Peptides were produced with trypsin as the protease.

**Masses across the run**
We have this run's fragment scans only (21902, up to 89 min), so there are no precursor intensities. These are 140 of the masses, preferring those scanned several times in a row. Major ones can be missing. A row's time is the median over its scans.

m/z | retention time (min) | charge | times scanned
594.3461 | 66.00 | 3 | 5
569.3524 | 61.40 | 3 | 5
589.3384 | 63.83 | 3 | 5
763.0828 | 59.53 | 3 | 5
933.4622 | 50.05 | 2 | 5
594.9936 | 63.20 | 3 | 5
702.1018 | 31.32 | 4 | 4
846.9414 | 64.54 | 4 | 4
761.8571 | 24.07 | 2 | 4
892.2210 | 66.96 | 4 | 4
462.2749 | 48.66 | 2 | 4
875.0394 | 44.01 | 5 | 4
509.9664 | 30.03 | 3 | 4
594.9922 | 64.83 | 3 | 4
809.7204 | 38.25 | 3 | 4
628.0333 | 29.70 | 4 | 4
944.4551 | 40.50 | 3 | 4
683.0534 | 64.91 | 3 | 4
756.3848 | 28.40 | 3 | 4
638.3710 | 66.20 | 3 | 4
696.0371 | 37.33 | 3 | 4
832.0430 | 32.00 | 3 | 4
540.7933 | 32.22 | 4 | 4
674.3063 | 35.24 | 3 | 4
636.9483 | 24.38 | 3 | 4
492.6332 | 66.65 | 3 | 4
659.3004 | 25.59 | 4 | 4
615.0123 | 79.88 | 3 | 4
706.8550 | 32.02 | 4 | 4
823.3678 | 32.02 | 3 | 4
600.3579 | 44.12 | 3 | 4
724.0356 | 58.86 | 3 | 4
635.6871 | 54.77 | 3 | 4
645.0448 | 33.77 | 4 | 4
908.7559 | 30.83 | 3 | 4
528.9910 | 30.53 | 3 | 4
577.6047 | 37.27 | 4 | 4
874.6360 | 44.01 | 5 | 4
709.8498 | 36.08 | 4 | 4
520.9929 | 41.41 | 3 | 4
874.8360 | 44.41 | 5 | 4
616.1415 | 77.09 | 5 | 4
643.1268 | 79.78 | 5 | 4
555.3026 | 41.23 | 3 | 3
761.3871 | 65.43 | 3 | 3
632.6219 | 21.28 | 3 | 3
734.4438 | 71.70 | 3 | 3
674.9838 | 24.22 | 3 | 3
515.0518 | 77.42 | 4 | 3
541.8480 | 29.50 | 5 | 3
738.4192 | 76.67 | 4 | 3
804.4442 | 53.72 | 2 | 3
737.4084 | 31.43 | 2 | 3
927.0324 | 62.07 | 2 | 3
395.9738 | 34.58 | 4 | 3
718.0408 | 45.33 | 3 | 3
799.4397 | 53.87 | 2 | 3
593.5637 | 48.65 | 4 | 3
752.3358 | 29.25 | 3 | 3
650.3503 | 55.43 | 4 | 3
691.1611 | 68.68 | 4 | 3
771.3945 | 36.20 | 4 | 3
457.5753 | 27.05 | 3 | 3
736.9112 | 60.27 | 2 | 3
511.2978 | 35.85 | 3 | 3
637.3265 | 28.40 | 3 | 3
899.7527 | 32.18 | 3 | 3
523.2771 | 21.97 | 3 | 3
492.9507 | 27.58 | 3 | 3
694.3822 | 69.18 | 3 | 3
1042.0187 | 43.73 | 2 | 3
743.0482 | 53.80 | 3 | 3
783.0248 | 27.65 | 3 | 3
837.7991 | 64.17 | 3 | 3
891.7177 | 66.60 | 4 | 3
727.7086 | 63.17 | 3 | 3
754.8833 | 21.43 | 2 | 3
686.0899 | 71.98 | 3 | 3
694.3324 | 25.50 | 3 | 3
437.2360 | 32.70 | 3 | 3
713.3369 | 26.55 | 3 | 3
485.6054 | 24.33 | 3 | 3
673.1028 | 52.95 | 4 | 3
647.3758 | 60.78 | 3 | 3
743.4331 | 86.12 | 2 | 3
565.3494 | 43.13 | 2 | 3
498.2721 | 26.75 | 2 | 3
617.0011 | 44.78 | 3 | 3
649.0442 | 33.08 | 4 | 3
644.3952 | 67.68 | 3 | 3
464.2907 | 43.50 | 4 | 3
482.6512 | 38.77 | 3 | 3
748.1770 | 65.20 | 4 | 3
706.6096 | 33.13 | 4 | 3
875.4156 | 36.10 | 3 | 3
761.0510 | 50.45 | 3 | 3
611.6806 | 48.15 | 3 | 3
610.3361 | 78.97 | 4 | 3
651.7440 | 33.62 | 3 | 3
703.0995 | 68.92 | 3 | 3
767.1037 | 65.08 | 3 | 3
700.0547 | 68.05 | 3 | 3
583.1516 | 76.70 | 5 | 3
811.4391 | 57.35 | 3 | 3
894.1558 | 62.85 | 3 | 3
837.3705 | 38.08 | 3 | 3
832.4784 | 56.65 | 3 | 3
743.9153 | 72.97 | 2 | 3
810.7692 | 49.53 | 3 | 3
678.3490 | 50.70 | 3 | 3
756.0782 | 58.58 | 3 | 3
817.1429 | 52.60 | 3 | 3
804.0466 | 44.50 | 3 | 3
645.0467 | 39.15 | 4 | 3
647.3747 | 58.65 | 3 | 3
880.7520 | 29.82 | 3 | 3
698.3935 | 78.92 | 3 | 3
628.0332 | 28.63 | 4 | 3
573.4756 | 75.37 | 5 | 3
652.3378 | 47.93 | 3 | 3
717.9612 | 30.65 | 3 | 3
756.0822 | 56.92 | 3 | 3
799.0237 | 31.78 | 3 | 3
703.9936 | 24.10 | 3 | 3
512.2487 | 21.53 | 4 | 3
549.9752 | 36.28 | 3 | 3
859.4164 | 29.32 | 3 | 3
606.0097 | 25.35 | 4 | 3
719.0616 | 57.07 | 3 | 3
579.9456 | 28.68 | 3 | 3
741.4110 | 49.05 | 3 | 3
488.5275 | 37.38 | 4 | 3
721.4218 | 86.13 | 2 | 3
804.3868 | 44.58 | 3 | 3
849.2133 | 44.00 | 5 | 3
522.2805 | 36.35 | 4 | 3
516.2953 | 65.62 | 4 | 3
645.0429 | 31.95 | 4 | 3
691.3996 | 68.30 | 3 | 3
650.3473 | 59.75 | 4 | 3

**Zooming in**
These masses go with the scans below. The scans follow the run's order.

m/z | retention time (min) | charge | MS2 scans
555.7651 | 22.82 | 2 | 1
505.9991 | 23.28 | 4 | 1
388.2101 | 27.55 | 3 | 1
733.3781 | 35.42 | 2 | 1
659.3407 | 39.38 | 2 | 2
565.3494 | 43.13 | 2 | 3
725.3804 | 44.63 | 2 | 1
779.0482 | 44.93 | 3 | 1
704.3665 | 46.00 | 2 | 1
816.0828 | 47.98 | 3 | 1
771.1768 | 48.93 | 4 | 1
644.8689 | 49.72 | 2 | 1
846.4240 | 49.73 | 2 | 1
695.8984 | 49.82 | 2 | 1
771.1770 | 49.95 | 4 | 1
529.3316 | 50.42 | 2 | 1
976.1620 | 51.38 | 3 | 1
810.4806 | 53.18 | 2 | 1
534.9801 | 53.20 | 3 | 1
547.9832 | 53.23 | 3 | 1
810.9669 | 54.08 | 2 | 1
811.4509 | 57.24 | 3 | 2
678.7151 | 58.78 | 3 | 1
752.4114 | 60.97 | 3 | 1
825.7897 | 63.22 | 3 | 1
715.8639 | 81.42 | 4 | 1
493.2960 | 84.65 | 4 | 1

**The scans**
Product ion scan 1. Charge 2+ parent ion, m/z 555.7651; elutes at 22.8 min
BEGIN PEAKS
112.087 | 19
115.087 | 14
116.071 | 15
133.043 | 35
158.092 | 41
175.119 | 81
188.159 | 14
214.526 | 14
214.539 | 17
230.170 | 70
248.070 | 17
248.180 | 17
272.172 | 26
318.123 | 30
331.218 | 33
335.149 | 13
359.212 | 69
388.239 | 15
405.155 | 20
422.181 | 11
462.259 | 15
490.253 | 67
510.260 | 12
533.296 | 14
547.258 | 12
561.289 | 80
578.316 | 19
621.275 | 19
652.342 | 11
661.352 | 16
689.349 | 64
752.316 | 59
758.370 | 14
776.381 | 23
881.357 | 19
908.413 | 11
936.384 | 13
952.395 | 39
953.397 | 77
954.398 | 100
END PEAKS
Peak identities:
y1 +R: 175.119
y2 +C[+57.0215]: 335.149
y3 +S: 422.181
y5 +AQ: 621.275
y6 +M: 752.316
b1 +[+229.1629]-E: 359.212
b2 +M: 490.253
b3 +A: 561.289
b4 +Q: 689.349
b5 +S: 776.381
y1-NH3: 158.092
y2-NH3: 318.123
y3-NH3: 405.155
b5-H2O: 758.370
a1: 331.218
a2: 462.259
a3: 533.296
a4: 661.352
int SC[+57.0215]: 248.070
Imm-R-NH3: 112.087
Imm-C(cam): 133.043
cleaved tag: 230.170
Best candidate: [+229.1629]-EMAQSC[+57.0215]R
Match probability: 0.99

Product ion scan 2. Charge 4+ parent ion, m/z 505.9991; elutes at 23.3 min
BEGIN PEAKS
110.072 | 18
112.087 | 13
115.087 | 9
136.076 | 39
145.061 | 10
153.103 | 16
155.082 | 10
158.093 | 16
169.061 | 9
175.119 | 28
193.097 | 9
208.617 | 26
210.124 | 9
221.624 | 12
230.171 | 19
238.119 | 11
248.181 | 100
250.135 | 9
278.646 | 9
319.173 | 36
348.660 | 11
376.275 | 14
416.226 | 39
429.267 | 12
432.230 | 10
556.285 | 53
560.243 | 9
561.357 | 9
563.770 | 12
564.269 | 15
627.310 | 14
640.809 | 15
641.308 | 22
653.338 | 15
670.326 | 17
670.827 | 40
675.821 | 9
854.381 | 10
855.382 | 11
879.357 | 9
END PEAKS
Peak identities: -
Best candidate: no reliable match

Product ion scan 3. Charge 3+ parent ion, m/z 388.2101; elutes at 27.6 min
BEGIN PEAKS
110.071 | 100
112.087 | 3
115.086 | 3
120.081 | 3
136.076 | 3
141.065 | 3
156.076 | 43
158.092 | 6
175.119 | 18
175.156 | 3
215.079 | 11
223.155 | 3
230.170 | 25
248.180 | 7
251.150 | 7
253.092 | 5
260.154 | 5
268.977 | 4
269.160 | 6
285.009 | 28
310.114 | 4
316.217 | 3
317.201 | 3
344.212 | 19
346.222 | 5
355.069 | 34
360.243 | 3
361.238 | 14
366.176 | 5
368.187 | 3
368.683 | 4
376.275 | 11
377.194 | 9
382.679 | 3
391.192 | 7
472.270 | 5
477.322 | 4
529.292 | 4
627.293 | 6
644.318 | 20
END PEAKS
Peak identities:
y1 +H: 156.076
y2 +L: 269.160
y4²⁺ +HL: 260.154
b1 +[+229.1629]-N: 344.212
b2 +Q: 472.270
b3 +G: 529.292
b4 +D: 644.318
b5²⁺ +H: 391.192
y2-H2O: 251.150
b4-NH3: 627.293
b5-NH3²⁺: 382.679
a1: 316.217
int DH: 253.092
int GDH: 310.114
int DHL: 366.176
Imm-H: 110.071
cleaved tag: 230.170
Best candidate: [+229.1629]-NQGDHLLH
Match probability: 0.99

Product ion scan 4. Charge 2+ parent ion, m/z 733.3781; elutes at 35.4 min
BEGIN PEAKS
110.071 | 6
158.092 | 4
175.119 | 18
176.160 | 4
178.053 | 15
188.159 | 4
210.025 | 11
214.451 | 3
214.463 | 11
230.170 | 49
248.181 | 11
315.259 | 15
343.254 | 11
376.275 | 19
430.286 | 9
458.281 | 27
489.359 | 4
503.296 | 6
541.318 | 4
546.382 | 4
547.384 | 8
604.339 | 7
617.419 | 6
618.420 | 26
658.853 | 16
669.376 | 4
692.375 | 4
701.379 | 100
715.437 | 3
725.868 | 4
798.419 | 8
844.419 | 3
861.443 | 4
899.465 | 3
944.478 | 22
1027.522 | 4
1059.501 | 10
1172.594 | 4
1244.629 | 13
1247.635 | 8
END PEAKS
Peak identities:
y1 +R: 175.119
y5: 503.296
y6 +T: 604.339
y8 +QE: 861.443
b1 +[+229.1629]-I: 343.254
b2 +D: 458.281
y1-NH3: 158.092
y9-CH4SO: 944.478
y10-CH4SO: 1059.501
b3-CH4SO: 541.318
b4-CH4SO: 669.376
b5-CH4SO: 798.419
b6-CH4SO: 899.465
b8-CH4SO: 1027.522
a1: 315.259
a2: 430.286
p-CH4SO²⁺: 701.379
cleaved tag: 230.170
Best candidate: [+229.1629]-IDM[+15.9949]QETAGSLR
Match probability: 0.99

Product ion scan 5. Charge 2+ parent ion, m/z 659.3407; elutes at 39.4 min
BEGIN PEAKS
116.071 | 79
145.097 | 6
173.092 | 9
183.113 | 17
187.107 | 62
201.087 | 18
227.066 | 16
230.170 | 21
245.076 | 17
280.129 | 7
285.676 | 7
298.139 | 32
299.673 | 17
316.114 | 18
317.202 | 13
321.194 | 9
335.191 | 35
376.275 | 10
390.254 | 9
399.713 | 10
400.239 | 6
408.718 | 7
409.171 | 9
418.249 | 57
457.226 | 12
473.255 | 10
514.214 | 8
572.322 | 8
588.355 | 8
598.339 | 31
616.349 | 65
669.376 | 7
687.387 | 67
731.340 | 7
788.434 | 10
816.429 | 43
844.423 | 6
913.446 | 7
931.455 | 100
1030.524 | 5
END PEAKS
Peak identities:
y1 +P: 116.071
y2 +A: 187.107
b1 +[+229.1629]-S: 317.202
b2 +T: 418.249
b4 +PT: 616.349
b5 +A: 687.387
b6 +E: 816.429
b7 +D: 931.455
b8 +V: 1030.524
b2-H2O: 400.239
b4-H2O: 598.339
b5-H2O: 669.376
b7-H2O: 913.446
a2: 390.254
a4: 588.355
a6: 788.434
int TA-CO: 145.097
int TA: 173.092
int AE: 201.087
int ED-H2O: 227.066
int ED: 245.076
int AED: 316.114
int PTAED: 514.214
cleaved tag: 230.170
Best candidate: [+229.1629]-STPTAEDVTAP
Match probability: 0.99

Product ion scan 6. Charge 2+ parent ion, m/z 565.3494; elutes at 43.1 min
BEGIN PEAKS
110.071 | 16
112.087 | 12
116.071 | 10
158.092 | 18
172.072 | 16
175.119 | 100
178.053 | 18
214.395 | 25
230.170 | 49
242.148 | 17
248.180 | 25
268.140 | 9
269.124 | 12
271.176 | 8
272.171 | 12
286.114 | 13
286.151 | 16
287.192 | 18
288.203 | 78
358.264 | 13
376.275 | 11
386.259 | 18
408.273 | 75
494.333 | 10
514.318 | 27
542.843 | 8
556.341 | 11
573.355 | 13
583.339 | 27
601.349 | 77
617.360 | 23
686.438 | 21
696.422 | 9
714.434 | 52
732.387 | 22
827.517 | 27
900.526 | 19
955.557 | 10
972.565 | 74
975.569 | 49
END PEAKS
Peak identities:
y1 +R: 175.119
b1 +[+229.1629]-G: 287.192
b2 +V: 386.259
b3 +Q: 514.318
b4 +S: 601.349
b5 +I: 714.434
b6 +L: 827.517
y1-NH3: 158.092
y2-NH3: 286.151
b4-H2O: 583.339
b5-H2O: 696.422
a2: 358.264
a4: 573.355
a5: 686.438
p-H2O²⁺: 556.341
Imm-R-NH3: 112.087
cleaved tag: 230.170
Best candidate: [+229.1629]-GVQSILQR
Match probability: 0.50
Alternative assignments: [+229.1629]-GVQSLLQR - 0.50

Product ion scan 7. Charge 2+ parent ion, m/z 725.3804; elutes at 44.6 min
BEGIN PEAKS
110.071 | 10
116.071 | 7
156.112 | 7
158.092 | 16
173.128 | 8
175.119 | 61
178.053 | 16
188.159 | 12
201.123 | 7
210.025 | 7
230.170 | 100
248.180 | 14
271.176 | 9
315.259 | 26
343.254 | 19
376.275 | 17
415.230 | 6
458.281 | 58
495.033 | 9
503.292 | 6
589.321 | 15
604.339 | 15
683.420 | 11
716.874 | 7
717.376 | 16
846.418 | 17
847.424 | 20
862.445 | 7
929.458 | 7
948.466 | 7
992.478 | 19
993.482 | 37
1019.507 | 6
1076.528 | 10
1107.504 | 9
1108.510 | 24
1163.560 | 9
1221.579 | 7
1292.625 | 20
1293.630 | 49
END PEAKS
Relative to scan 4, the neutral mass is about 16.00 Da lighter. Shared peaks include scan 4's b1, b2, y1, y5 and y6.
Peak identities:
y1 +R: 175.119
y5: 503.292
y6 +T: 604.339
y9 +MQE: 992.478
y10 +D: 1107.504
b1 +[+229.1629]-I: 343.254
b2 +D: 458.281
b3 +M: 589.321
b4 +Q: 717.376
b5 +E: 846.418
y1-NH3: 158.092
y2-NH3: 271.176
y4-NH3: 415.230
b6-H2O: 929.458
a1: 315.259
p-NH3²⁺: 716.874
int SL-CO: 173.128
int SL: 201.123
cleaved tag: 230.170
Best candidate: [+229.1629]-IDMQETAGSLR
Match probability: 0.99

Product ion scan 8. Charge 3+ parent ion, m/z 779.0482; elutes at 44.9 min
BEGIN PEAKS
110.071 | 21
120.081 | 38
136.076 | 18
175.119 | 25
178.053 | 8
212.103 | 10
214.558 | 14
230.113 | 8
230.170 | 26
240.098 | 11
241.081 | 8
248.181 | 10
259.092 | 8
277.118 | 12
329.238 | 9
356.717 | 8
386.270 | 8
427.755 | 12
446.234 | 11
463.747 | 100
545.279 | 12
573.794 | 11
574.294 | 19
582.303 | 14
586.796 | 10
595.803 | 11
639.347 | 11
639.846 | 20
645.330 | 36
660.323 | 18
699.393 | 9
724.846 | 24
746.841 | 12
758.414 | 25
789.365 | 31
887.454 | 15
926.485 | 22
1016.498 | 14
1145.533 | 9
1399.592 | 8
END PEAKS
Peak identities:
y1 +R: 175.119
y4 +AAE: 446.234
y5 +Q: 574.294
y6 +A: 645.330
y7 +I: 758.414
y8 +E: 887.454
y9 +E: 1016.498
y10 +E: 1145.533
b1 +[+229.1629]-R: 386.270
b7: 926.485
b7²⁺: 463.747
b8²⁺ +Y: 545.279
b9²⁺ +T: 595.803
b10²⁺ +E: 660.323
b11²⁺ +E: 724.846
b12²⁺ +E: 789.365
b9-H2O²⁺: 586.796
int EE-H2O: 241.081
int EE: 259.092
Imm-Y: 136.076
cleaved tag: 230.170
Best candidate: [+229.1629]-RPGAEADYTEEEIAQAAER
Match probability: 0.99

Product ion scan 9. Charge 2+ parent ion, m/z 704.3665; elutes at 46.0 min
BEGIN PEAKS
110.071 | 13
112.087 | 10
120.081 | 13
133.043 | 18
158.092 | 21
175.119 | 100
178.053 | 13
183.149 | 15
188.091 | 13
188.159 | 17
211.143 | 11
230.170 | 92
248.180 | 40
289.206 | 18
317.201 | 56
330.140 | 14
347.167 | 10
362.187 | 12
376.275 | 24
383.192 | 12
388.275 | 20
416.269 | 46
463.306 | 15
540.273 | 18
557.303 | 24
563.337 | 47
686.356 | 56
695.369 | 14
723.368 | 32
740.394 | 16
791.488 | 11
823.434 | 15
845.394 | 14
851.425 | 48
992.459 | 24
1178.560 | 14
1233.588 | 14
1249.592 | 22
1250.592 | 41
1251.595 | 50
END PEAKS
Peak identities:
y1 +R: 175.119
y3 +GD: 347.167
y5 +PL: 557.303
y7 +C[+57.0215]Q: 845.394
y8 +F: 992.459
b1 +[+229.1629]-S: 317.201
b2 +V: 416.269
b3 +F: 563.337
b4 +C[+57.0215]: 723.368
b5 +Q: 851.425
y1-NH3: 158.092
y3-NH3: 330.140
y5-NH3: 540.273
a1: 289.206
a2: 388.275
a4: 695.369
a5: 823.434
int PL-CO: 183.149
int PL: 211.143
int PLGD: 383.192
Imm-R-NH3: 112.087
Imm-F: 120.081
Imm-C(cam): 133.043
cleaved tag: 230.170
Best candidate: [+229.1629]-SVFC[+57.0215]QPLGDR
Match probability: 0.99

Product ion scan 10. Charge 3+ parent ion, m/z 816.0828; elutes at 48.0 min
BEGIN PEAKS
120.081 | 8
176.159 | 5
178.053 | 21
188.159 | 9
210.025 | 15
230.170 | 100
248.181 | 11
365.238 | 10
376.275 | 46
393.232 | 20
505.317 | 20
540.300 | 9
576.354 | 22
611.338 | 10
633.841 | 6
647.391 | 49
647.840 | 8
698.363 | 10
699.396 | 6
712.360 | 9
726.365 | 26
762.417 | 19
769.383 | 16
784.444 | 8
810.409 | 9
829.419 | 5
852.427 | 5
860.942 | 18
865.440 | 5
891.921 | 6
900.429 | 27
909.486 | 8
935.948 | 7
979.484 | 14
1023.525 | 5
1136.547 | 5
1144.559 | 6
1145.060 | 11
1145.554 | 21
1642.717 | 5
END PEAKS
Peak identities:
y1 +K[+229.1629]: 376.275
y2 +E: 505.317
y3 +A: 576.354
y4 +A: 647.391
y5 +D: 762.417
y6 +F: 909.486
y7 +N: 1023.525
y13²⁺: 860.942
b1 +[+229.1629]-Y: 393.232
b2 +F: 540.300
b3 +A: 611.338
b4 +D: 726.365
b9²⁺: 647.840
b10²⁺ +E: 712.360
b11²⁺ +N: 769.383
b13²⁺ +FD: 900.429
b14²⁺ +A: 935.948
y13-NH3²⁺: 852.427
b5-NH3: 865.440
b6-NH3: 979.484
b13-NH3²⁺: 891.921
a1: 365.238
p-NH3³⁺: 810.409
Imm-F: 120.081
cleaved tag: 230.170
Best candidate: [+229.1629]-YFADRNLGQENFDAAEK[+229.1629]
Match probability: 0.99

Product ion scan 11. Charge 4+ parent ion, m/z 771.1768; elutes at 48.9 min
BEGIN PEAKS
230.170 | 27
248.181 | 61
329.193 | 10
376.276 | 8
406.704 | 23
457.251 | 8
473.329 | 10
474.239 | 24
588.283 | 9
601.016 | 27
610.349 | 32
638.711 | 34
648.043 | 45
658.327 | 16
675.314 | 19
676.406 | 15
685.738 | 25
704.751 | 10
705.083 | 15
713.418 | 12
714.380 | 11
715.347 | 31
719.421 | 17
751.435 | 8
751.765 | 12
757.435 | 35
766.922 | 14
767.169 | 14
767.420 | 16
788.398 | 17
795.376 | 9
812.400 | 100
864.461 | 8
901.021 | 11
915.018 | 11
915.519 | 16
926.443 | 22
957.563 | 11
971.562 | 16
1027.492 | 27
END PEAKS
Peak identities:
y3 +GPR: 329.193
y4 +Q: 457.251
y6 +SN: 658.327
y7 +G: 715.347
y8 +P: 812.400
y8²⁺: 406.704
y9 +N: 926.443
y10 +T: 1027.492
b2 +[+229.1629]-ED: 474.239
b3 +N: 588.283
b4 +S: 675.314
b5 +L: 788.398
b12²⁺: 915.018
b12³⁺: 610.349
b13²⁺ +L: 971.562
b13³⁺: 648.043
b14³⁺ +I: 685.738
b15³⁺ +T: 719.421
b16³⁺ +N: 757.435
y8-NH3: 795.376
p-NH3⁴⁺: 766.922
cleaved tag: 230.170
p-NH3⁴⁺ 13C: 767.169
p-NH3⁴⁺ 13C2: 767.420
b12²⁺ 13C: 915.519
Best candidate: [+229.1629]-EDNSLPVRK[+229.1629]PSFLITNPGSNQGPR
Match probability: 0.99

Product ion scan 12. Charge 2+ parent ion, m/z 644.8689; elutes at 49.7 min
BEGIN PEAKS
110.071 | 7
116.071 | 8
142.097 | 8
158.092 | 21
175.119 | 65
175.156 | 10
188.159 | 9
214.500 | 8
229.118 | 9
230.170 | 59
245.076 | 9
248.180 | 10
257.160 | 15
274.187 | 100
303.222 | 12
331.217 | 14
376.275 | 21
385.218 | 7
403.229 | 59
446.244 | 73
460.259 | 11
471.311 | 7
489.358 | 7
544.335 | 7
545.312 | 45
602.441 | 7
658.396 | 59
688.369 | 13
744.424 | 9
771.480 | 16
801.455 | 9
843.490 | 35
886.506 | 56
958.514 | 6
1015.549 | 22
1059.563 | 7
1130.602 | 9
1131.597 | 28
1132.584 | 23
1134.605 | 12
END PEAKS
Peak identities:
y1 +R: 175.119
y2 +V: 274.187
y3 +E: 403.229
y6 +LID: 744.424
y7 +V: 843.490
y8 +D: 958.514
b1 +[+229.1629]-T: 331.217
b2 +D: 446.244
b3 +V: 545.312
b4 +L: 658.396
b5 +I: 771.480
b6 +D: 886.506
b7 +E: 1015.549
y1-NH3: 158.092
y2-NH3: 257.160
y3-H2O: 385.218
a1: 303.222
int ID: 229.118
int DE: 245.076
cleaved tag: 230.170
Best candidate: [+229.1629]-TDVLIDEVR
Match probability: 0.99

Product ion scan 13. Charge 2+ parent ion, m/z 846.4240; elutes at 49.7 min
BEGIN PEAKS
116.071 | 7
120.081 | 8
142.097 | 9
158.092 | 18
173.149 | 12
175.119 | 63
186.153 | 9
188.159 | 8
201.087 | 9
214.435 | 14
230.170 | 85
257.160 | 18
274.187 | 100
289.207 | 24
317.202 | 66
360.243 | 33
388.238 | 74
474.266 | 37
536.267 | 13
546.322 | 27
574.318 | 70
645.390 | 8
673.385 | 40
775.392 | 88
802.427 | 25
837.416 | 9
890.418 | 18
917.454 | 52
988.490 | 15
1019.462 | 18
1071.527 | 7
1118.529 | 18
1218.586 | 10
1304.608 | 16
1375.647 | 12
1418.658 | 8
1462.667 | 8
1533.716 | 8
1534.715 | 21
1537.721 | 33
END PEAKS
Peak identities:
y1 +R: 175.119
y2 +V: 274.187
y4 +AE: 474.266
y7 +ATE: 775.392
y8 +D: 890.418
y9 +E: 1019.462
y10 +V: 1118.529
y11 +W: 1304.608
y12 +A: 1375.647
b1 +[+229.1629]-S: 317.202
b2 +A: 388.238
b3 +W: 574.318
b4 +V: 673.385
b5 +E: 802.427
b6 +D: 917.454
b7 +A: 988.490
b9 +TE: 1218.586
b11 +AE: 1418.658
y1-NH3: 158.092
y2-NH3: 257.160
b8-H2O: 1071.527
a1: 289.207
a2: 360.243
a3: 546.322
a4: 645.390
p-H2O²⁺: 837.416
int EA: 201.087
cleaved tag: 230.170
Best candidate: [+229.1629]-SAWVEDATEAEVR
Match probability: 0.99

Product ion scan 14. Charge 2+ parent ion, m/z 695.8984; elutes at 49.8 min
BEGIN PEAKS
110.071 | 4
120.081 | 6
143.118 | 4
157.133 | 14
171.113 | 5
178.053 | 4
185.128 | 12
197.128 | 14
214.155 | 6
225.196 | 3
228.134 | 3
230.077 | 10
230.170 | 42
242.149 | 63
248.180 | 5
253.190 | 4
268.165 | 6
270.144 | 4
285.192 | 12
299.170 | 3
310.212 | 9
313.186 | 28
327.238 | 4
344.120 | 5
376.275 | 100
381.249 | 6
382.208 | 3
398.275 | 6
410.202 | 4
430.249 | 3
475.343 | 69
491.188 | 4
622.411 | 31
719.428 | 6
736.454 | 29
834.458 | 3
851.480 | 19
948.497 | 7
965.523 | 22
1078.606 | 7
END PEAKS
Peak identities:
y1 +K[+229.1629]: 376.275
y2 +V: 475.343
y3 +F: 622.411
y4 +N: 736.454
y5 +D: 851.480
y6 +N: 965.523
y7 +L: 1078.606
b3 +AGI: 242.149
b4 +A: 313.186
y4-NH3: 719.428
y5-NH3: 834.458
y6-NH3: 948.497
a3: 214.155
a4: 285.192
int GI-CO: 143.118
int IA-CO: 157.133
int GI: 171.113
int IA: 185.128
int LN: 228.134
int ND: 230.077
int ALN: 299.170
int NDN: 344.120
int NDNF: 491.188
Imm-F: 120.081
cleaved tag: 230.170
Best candidate: AGIALNDNFVK[+229.1629]
Match probability: 0.99

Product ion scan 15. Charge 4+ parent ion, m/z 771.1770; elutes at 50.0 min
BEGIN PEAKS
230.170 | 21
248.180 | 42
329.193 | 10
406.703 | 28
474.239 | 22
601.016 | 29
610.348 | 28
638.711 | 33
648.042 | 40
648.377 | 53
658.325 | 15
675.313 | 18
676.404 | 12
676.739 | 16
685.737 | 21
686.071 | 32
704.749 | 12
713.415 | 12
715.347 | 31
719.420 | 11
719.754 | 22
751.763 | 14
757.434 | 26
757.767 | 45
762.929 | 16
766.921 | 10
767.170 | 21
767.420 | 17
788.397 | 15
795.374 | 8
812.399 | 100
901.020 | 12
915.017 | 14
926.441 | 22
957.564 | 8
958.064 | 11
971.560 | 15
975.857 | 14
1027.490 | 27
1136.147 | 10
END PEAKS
The same precursor as scan 11. The peaks in common include scan 11's b16³⁺, y3, y6, y7, y8, y8²⁺, y9 and y10.
Peak identities:
y3 +GPR: 329.193
y6 +SNQ: 658.325
y7 +G: 715.347
y8 +P: 812.399
y8²⁺: 406.703
y9 +N: 926.441
y10 +T: 1027.490
b2 +[+229.1629]-ED: 474.239
b4 +NS: 675.313
b5 +L: 788.397
b12²⁺: 915.017
b12³⁺: 610.348
b13²⁺ +L: 971.560
b13³⁺: 648.042
b14³⁺ +I: 685.737
b15³⁺ +T: 719.420
b16³⁺ +N: 757.434
y8-NH3: 795.374
p-NH3⁴⁺: 766.921
cleaved tag: 230.170
b13³⁺ 13C: 648.377
b14³⁺ 13C: 686.071
b15³⁺ 13C: 719.754
b16³⁺ 13C: 757.767
p-NH3⁴⁺ 13C: 767.170
p-NH3⁴⁺ 13C2: 767.420
Best candidate: [+229.1629]-EDNSLPVRK[+229.1629]PSFLITNPGSNQGPR
Match probability: 0.90

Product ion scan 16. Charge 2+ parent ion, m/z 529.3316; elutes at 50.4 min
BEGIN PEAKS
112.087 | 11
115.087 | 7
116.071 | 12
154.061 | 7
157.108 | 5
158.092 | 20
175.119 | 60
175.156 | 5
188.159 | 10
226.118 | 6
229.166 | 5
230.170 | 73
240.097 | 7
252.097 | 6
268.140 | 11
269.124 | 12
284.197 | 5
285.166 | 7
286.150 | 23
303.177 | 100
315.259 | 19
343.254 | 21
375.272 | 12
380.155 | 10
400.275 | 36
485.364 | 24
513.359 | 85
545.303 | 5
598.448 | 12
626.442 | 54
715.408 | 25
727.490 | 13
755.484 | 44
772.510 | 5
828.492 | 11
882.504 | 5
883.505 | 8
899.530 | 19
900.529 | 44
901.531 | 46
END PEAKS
Peak identities:
y1 +R: 175.119
y2 +Q: 303.177
y4 +LE: 545.303
y6 +GL: 715.408
b1 +[+229.1629]-L: 343.254
b2 +G: 400.275
b3 +L: 513.359
b4 +L: 626.442
b5 +E: 755.484
y1-H2O: 157.108
y1-NH3: 158.092
y2-H2O: 285.166
y2-NH3: 286.150
a1: 315.259
a3: 485.364
a4: 598.448
a5: 727.490
int GLL: 284.197
Imm-R-NH3: 112.087
cleaved tag: 230.170
Best candidate: [+229.1629]-LGLLEQR
Match probability: 0.99

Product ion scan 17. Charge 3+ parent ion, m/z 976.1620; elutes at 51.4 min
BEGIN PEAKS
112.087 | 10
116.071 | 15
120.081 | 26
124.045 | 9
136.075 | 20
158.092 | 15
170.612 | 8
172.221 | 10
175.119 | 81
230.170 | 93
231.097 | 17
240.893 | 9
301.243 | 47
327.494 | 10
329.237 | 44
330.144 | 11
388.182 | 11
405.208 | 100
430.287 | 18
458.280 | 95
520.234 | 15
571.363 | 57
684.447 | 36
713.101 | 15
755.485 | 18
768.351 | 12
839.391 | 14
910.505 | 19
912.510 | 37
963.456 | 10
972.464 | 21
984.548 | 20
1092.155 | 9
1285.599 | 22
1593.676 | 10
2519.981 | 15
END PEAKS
Peak identities:
y1 +R: 175.119
y3 +TE: 405.208
y4 +D: 520.234
y6 +FT: 768.351
y7 +A: 839.391
y11: 1285.599
b1 +[+229.1629]-V: 329.237
b2 +E: 458.280
b3 +I: 571.363
b4 +I: 684.447
b5 +A: 755.485
b7 +ND: 984.548
y1-NH3: 158.092
y3-NH3: 388.182
y17-NH3²⁺: 963.456
a1: 301.243
a2: 430.287
int TE: 231.097
Imm-R-NH3: 112.087
Imm-F: 120.081
Imm-Y: 136.075
cleaved tag: 230.170
Best candidate: [+229.1629]-VEIIANDQGNRTTPSYVAFTDTER
Match probability: 0.65
Alternative assignments: [+229.1629]-VEILANDQGNRTTPSYVAFTDTER - 0.35

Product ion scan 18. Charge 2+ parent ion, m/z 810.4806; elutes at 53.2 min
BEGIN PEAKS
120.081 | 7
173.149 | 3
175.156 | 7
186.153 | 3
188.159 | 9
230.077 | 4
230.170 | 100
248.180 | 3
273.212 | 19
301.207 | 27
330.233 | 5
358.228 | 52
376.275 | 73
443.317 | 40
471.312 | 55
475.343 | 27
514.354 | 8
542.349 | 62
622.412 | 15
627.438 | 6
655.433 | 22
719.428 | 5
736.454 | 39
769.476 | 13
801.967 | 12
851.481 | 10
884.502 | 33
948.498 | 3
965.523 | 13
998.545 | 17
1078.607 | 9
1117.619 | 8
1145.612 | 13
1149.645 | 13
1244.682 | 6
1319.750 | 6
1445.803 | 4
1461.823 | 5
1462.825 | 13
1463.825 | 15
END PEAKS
Relative to scan 14, this peptide measures about 229.16 Da heavier. The peaks in common include scan 14's y1, y2, y3, y4, y5, y6 and y7. Shifted by that mass: scan 14's b3 to 471.312, b4 to 542.349.
Peak identities:
y1 +K[+229.1629]: 376.275
y2 +V: 475.343
y3 +F: 622.412
y4 +N: 736.454
y5 +D: 851.481
y6 +N: 965.523
y7 +L: 1078.607
y8 +A: 1149.645
y10 +GI: 1319.750
b1 +[+229.1629]-A: 301.207
b2 +G: 358.228
b3 +I: 471.312
b4 +A: 542.349
b5 +L: 655.433
b6 +N: 769.476
b7 +D: 884.502
b8 +N: 998.545
b9 +F: 1145.612
b10 +V: 1244.682
y4-NH3: 719.428
y6-NH3: 948.498
a1: 273.212
a2: 330.233
a3: 443.317
a4: 514.354
a5: 627.438
a9: 1117.619
p-NH3²⁺: 801.967
int ND: 230.077
Imm-F: 120.081
cleaved tag: 230.170
Best candidate: [+229.1629]-AGIALNDNFVK[+229.1629]
Match probability: 0.99

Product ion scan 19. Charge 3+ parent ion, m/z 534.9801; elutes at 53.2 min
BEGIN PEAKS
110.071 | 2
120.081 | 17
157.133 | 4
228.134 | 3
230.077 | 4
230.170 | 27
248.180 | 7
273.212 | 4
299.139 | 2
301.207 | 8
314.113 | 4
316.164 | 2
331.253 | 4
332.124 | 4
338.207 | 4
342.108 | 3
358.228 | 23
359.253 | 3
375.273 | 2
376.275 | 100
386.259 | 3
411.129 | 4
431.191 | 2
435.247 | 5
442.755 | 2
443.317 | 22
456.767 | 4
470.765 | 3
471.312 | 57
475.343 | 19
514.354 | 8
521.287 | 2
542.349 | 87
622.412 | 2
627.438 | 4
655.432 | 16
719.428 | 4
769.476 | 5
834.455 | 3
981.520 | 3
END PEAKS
Against scan 18, the neutral mass is about 17.03 Da lighter. Recurring here: scan 18's b2, b3, b4, b5, b6, y1, y2 and y3. Moved by the same mass: scan 18's b8 to 981.520, y4 to 719.428, y5 to 834.455.
Peak identities:
y1 +K[+229.1629]: 376.275
y2 +V: 475.343
y3 +F: 622.412
y4 +N[-17.0265]: 719.428
y5 +D: 834.455
b1 +[+229.1629]-A: 301.207
b2 +G: 358.228
b3 +I: 471.312
b4 +A: 542.349
b5 +L: 655.432
b6 +N: 769.476
b8 +DN[-17.0265]: 981.520
a1: 273.212
a3: 443.317
a4: 514.354
a5: 627.438
int LN: 228.134
int ND: 230.077
Imm-F: 120.081
cleaved tag: 230.170
Best candidate: [+229.1629]-AGIALNDN[-17.0265]FVK[+229.1629]
Match probability: 0.75

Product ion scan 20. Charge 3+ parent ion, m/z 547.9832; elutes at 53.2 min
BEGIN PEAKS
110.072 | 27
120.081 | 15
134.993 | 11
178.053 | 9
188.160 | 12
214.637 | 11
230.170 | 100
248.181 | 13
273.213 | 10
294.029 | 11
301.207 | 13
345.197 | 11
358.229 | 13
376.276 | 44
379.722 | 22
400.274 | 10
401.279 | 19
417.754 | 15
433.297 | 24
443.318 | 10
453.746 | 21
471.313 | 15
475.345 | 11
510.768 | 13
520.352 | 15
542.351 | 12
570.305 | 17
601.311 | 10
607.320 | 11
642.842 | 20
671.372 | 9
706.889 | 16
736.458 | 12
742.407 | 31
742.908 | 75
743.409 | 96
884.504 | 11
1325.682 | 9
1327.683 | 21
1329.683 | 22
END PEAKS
Against scan 18, the neutral mass is about 21.98 Da heavier. Recurring here: that scan's b1, b2, b3, b4, y1, y2 and y4.
Peak identities:
y1 +K[+229.1629]: 376.276
y2 +V: 475.345
y4 +NF: 736.458
y10²⁺: 671.372
b1 +[+229.1629]-A: 301.207
b2 +G: 358.229
b3 +I: 471.313
b4 +A: 542.351
a1: 273.213
a3: 443.318
Imm-F: 120.081
cleaved tag: 230.170
Best candidate: [+229.1629]-AGIALNDNFVK[+229.1629] plus a sodium ion in place of a proton (+21.982 Da), site not determined
Match probability: 0.90

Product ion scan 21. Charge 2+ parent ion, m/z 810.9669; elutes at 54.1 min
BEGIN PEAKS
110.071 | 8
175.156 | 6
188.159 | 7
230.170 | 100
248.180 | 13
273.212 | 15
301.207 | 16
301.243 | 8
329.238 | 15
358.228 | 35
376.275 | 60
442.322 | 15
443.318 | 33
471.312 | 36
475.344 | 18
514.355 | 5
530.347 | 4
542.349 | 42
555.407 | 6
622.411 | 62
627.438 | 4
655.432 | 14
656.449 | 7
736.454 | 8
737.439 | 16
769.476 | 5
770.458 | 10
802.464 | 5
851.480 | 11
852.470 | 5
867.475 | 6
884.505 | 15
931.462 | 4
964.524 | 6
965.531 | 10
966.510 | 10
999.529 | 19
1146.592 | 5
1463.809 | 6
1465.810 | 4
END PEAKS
Against scan 18, this peptide measures about 0.97 Da heavier. Recurring here: scan 18's b3, b4, b5, b6, b7, y1, y2 and y3. Moved by the same mass: that scan's b8 to 999.529, b9 to 1146.592, y4 to 737.439, y5 to 852.470, y6 to 966.510.
Peak identities:
y1 +K[+229.1629]: 376.275
y2 +V: 475.344
y3 +F: 622.411
y4 +N[+0.9840]: 737.439
y5 +D: 852.470
y6 +N: 966.510
b1 +[+229.1629]-A: 301.207
b2 +G: 358.228
b3 +I: 471.312
b4 +A: 542.349
b5 +L: 655.432
b6 +N: 769.476
b7 +D: 884.505
b8 +N[+0.9840]: 999.529
b9 +F: 1146.592
b7-NH3: 867.475
a1: 273.212
a3: 443.318
a4: 514.355
a5: 627.438
p-NH3²⁺: 802.464
cleaved tag: 230.170
Best candidate: [+229.1629]-AGIALNDN[+0.9840]FVK[+229.1629]
Match probability: 0.90

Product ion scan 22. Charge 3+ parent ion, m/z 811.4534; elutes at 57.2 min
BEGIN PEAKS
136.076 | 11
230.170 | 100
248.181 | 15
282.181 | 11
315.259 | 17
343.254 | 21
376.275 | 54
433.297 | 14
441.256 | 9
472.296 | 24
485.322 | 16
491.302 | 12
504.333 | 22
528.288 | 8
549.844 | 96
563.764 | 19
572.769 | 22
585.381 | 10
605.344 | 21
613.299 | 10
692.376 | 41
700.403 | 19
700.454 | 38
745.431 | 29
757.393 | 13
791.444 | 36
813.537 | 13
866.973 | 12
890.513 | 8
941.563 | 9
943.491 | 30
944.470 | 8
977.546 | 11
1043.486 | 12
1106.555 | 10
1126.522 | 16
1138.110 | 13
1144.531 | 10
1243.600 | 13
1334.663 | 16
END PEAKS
Peak identities:
y1 +K[+229.1629]: 376.275
y2 +G: 433.297
y3 +A: 504.333
y5 +PV: 700.454
y6 +L: 813.537
y7²⁺ +R: 485.322
y8²⁺ +E: 549.844
y11²⁺ +YID: 745.431
y13²⁺ +QD: 866.973
b1 +[+229.1629]-I: 343.254
b2 +E: 472.296
b3 +L: 585.381
b4 +D: 700.403
b6 +QD: 943.491
b7 +Y: 1106.555
b9 +ID: 1334.663
a1: 315.259
Imm-Y: 136.076
cleaved tag: 230.170
Best candidate: [+229.1629]-IELDQDYIDERLPVAGK[+229.1629]
Match probability: 0.99

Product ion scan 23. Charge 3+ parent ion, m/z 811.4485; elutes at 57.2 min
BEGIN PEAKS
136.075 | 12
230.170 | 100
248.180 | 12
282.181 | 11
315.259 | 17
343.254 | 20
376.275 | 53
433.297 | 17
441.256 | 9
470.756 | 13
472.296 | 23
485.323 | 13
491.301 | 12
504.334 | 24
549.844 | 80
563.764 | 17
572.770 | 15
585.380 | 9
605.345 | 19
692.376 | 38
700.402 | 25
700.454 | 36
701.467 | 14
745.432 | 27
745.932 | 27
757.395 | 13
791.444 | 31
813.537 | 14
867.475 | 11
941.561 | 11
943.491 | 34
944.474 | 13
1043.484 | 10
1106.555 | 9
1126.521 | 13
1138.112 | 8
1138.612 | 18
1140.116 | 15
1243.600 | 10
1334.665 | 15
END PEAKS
The same precursor as scan 22 and at about the same time. Shared peaks include that scan's y1, y2, y3, y5, y6, y7²⁺, y8²⁺ and y11²⁺.
Peak identities:
y1 +K[+229.1629]: 376.275
y2 +G: 433.297
y3 +A: 504.334
y5 +PV: 700.454
y6 +L: 813.537
y7²⁺ +R: 485.323
y8²⁺ +E: 549.844
y11²⁺ +YID: 745.432
b1 +[+229.1629]-I: 343.254
b2 +E: 472.296
b3 +L: 585.380
b4 +D: 700.402
b6 +QD: 943.491
b7 +Y: 1106.555
b9 +ID: 1334.665
a1: 315.259
Imm-Y: 136.075
cleaved tag: 230.170
y11²⁺ 13C: 745.932
Best candidate: [+229.1629]-IELDQDYIDERLPVAGK[+229.1629]
Match probability: 0.90

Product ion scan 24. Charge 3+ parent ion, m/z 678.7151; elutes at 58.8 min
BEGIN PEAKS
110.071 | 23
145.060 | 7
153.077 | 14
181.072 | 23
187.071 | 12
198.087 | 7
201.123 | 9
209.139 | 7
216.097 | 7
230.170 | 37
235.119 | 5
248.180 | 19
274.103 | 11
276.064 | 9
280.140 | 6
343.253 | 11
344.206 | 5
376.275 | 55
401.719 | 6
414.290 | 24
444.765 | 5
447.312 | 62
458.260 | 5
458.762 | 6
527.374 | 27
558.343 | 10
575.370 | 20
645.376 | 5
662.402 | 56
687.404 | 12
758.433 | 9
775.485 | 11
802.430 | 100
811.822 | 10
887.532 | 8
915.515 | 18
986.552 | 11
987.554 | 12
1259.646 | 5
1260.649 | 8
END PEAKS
Peak identities:
y1 +K[+229.1629]: 376.275
y2 +A: 447.312
y3 +Q: 575.370
y4 +S: 662.402
y5 +I: 775.485
b1 +[+229.1629]-L: 343.253
b2 +A: 414.290
b3 +L: 527.374
b4 +C[+57.0215]: 687.404
b5 +D: 802.430
b6 +I: 915.515
b7 +A: 986.552
b10 +SGE: 1259.646
y3-NH3: 558.343
y4-NH3: 645.376
int SG: 145.060
int GE: 187.071
int SQ-H2O: 198.087
int IS: 201.123
int SQ: 216.097
int SGE: 274.103
int C[+57.0215]D: 276.064
cleaved tag: 230.170
b7 13C: 987.554
Best candidate: [+229.1629]-LALC[+57.0215]DIASGEISQAK[+229.1629]
Match probability: 0.99

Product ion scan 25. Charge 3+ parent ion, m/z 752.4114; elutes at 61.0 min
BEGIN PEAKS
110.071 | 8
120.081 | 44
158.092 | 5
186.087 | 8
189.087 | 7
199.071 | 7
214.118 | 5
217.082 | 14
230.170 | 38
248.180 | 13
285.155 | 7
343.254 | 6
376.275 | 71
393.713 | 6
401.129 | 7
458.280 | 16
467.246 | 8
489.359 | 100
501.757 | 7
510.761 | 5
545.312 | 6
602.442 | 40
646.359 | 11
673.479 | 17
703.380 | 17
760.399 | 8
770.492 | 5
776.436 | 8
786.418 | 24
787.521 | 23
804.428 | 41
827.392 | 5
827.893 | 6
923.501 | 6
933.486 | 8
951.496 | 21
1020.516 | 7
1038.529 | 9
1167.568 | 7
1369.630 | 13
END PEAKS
Peak identities: -
Best candidate: unassigned

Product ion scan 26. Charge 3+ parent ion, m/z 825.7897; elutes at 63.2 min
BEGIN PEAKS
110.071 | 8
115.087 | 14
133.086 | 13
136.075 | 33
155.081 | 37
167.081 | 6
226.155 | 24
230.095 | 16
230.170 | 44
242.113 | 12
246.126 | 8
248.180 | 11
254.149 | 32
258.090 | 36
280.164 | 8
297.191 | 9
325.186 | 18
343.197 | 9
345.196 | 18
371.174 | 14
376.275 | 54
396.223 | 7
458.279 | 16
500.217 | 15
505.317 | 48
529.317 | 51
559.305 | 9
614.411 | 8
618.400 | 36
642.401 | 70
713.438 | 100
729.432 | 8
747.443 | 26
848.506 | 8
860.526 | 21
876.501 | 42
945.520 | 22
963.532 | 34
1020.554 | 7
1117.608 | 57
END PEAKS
Peak identities:
y1 +K[+229.1629]: 376.275
y2 +E: 505.317
y3 +I: 618.400
y4 +E: 747.443
y5 +L: 860.526
y6 +C[+57.0215]: 1020.554
y7²⁺ +P: 559.305
b1 +[+229.1629]-D: 345.196
b2 +L: 458.279
b3 +A: 529.317
b4 +L: 642.401
b5 +A: 713.438
b6 +Y: 876.501
b7 +S: 963.532
b9 +PG: 1117.608
y4-H2O: 729.432
b7-H2O: 945.520
a6: 848.506
int PG: 155.081
int PC[+57.0215]-CO: 230.095
int SPG: 242.113
int PGV: 254.149
int PC[+57.0215]: 258.090
int PGVA: 325.186
int PC[+57.0215]L: 371.174
int PGVAA: 396.223
int PC[+57.0215]LE: 500.217
Imm-Y: 136.075
cleaved tag: 230.170
Best candidate: [+229.1629]-DLALAYSPGVAAPC[+57.0215]LEIEK[+229.1629]
Match probability: 0.99

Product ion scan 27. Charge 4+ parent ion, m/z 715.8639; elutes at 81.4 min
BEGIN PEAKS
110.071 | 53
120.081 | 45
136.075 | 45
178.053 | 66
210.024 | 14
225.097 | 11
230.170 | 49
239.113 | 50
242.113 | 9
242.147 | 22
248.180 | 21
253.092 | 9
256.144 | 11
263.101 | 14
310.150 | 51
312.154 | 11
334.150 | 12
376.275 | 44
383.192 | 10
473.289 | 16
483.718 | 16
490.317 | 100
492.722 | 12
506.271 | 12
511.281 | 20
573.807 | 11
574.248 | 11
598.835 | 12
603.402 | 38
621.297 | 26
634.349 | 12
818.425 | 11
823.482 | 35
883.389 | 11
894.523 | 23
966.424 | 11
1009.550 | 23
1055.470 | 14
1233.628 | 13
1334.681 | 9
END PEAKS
Peak identities:
y1 +K[+229.1629]: 376.275
y2 +N: 490.317
y3 +I: 603.402
y5 +GY: 823.482
y6 +A: 894.523
y7 +D: 1009.550
y8²⁺ +H: 573.807
y9 +S: 1233.628
y10 +T: 1334.681
y13²⁺ +STI: 818.425
b2 +TH: 239.113
b3 +A: 310.150
b5 +PV: 506.271
b6 +D: 621.297
b8 +FD: 883.389
b9²⁺ +T: 492.722
b10 +A: 1055.470
y2-NH3: 473.289
b9-H2O: 966.424
b9-H2O²⁺: 483.718
int SH: 225.097
int AVA: 242.147
int HD: 253.092
int DF: 263.101
int PVD: 312.154
int APVD: 383.192
int PVDFD: 574.248
Imm-H: 110.071
Imm-F: 120.081
Imm-Y: 136.075
cleaved tag: 230.170
Best candidate: THAPVDFDTAVASTITSHDAGYINK[+229.1629]
Match probability: 0.99

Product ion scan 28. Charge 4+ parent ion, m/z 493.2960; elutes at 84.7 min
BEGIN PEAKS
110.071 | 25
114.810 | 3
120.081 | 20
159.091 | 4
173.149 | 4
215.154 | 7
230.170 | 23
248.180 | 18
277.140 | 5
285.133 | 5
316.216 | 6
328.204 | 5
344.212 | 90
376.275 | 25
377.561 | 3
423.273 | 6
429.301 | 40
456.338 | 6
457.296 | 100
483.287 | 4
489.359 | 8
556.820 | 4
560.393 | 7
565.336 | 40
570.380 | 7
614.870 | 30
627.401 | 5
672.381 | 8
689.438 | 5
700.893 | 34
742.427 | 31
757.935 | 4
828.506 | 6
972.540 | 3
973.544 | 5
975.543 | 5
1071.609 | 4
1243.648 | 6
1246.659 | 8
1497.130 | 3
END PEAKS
Peak identities:
y1 +K[+229.1629]: 376.275
y2 +L: 489.359
y3 +A: 560.393
y4 +E: 689.438
y5²⁺ +R: 423.273
y6³⁺ +H: 328.204
y7²⁺ +F: 565.336
y8²⁺ +V: 614.870
y9²⁺ +D: 672.381
y10²⁺ +G: 700.893
b1 +[+229.1629]-N: 344.212
b2 +I: 457.296
b3 +L: 570.380
b4 +G: 627.401
b5 +D: 742.427
y5-NH3: 828.506
y6-NH3²⁺: 483.287
y7-NH3²⁺: 556.820
a1: 316.216
a2: 429.301
int FH: 285.133
Imm-H: 110.071
Imm-F: 120.081
cleaved tag: 230.170
Best candidate: [+229.1629]-NILGDVFHREALK[+229.1629]
Match probability: 0.99

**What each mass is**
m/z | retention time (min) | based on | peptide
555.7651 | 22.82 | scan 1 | [+229.1629]-EMAQSC[+57.0215]R
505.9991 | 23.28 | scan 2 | unassigned
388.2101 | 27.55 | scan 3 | [+229.1629]-NQGDHLLH
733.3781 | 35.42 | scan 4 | [+229.1629]-IDM[+15.9949]QETAGSLR
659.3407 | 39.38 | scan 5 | [+229.1629]-STPTAEDVTAP
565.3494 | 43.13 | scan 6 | [+229.1629]-GVQSILQR (I or L uncertain)
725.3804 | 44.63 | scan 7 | [+229.1629]-IDMQETAGSLR
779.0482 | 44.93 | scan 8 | [+229.1629]-RPGAEADYTEEEIAQAAER
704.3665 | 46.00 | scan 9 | [+229.1629]-SVFC[+57.0215]QPLGDR
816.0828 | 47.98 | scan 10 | [+229.1629]-YFADRNLGQENFDAAEK[+229.1629]
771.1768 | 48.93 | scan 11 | [+229.1629]-EDNSLPVRK[+229.1629]PSFLITNPGSNQGPR
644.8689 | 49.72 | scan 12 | [+229.1629]-TDVLIDEVR
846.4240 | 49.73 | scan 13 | [+229.1629]-SAWVEDATEAEVR
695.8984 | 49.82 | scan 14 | AGIALNDNFVK[+229.1629]
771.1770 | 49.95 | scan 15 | [+229.1629]-EDNSLPVRK[+229.1629]PSFLITNPGSNQGPR
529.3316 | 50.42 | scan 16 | [+229.1629]-LGLLEQR
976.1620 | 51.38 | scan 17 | [+229.1629]-VEIIANDQGNRTTPSYVAFTDTER (I or L uncertain)
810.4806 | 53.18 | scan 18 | [+229.1629]-AGIALNDNFVK[+229.1629]
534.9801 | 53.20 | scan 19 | [+229.1629]-AGIALNDN[-17.0265]FVK[+229.1629] (uncertain)
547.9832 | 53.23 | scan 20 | [+229.1629]-AGIALNDNFVK[+229.1629] and a sodium ion in place of a proton (+21.982 Da), position not fixed by the fragments
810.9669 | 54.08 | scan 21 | [+229.1629]-AGIALNDN[+0.9840]FVK[+229.1629]
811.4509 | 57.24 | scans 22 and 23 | [+229.1629]-IELDQDYIDERLPVAGK[+229.1629]
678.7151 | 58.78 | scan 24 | [+229.1629]-LALC[+57.0215]DIASGEISQAK[+229.1629]
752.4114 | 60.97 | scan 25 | unassigned
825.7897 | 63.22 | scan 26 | [+229.1629]-DLALAYSPGVAAPC[+57.0215]LEIEK[+229.1629]
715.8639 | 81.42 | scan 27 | THAPVDFDTAVASTITSHDAGYINK[+229.1629]
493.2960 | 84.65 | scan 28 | [+229.1629]-NILGDVFHREALK[+229.1629]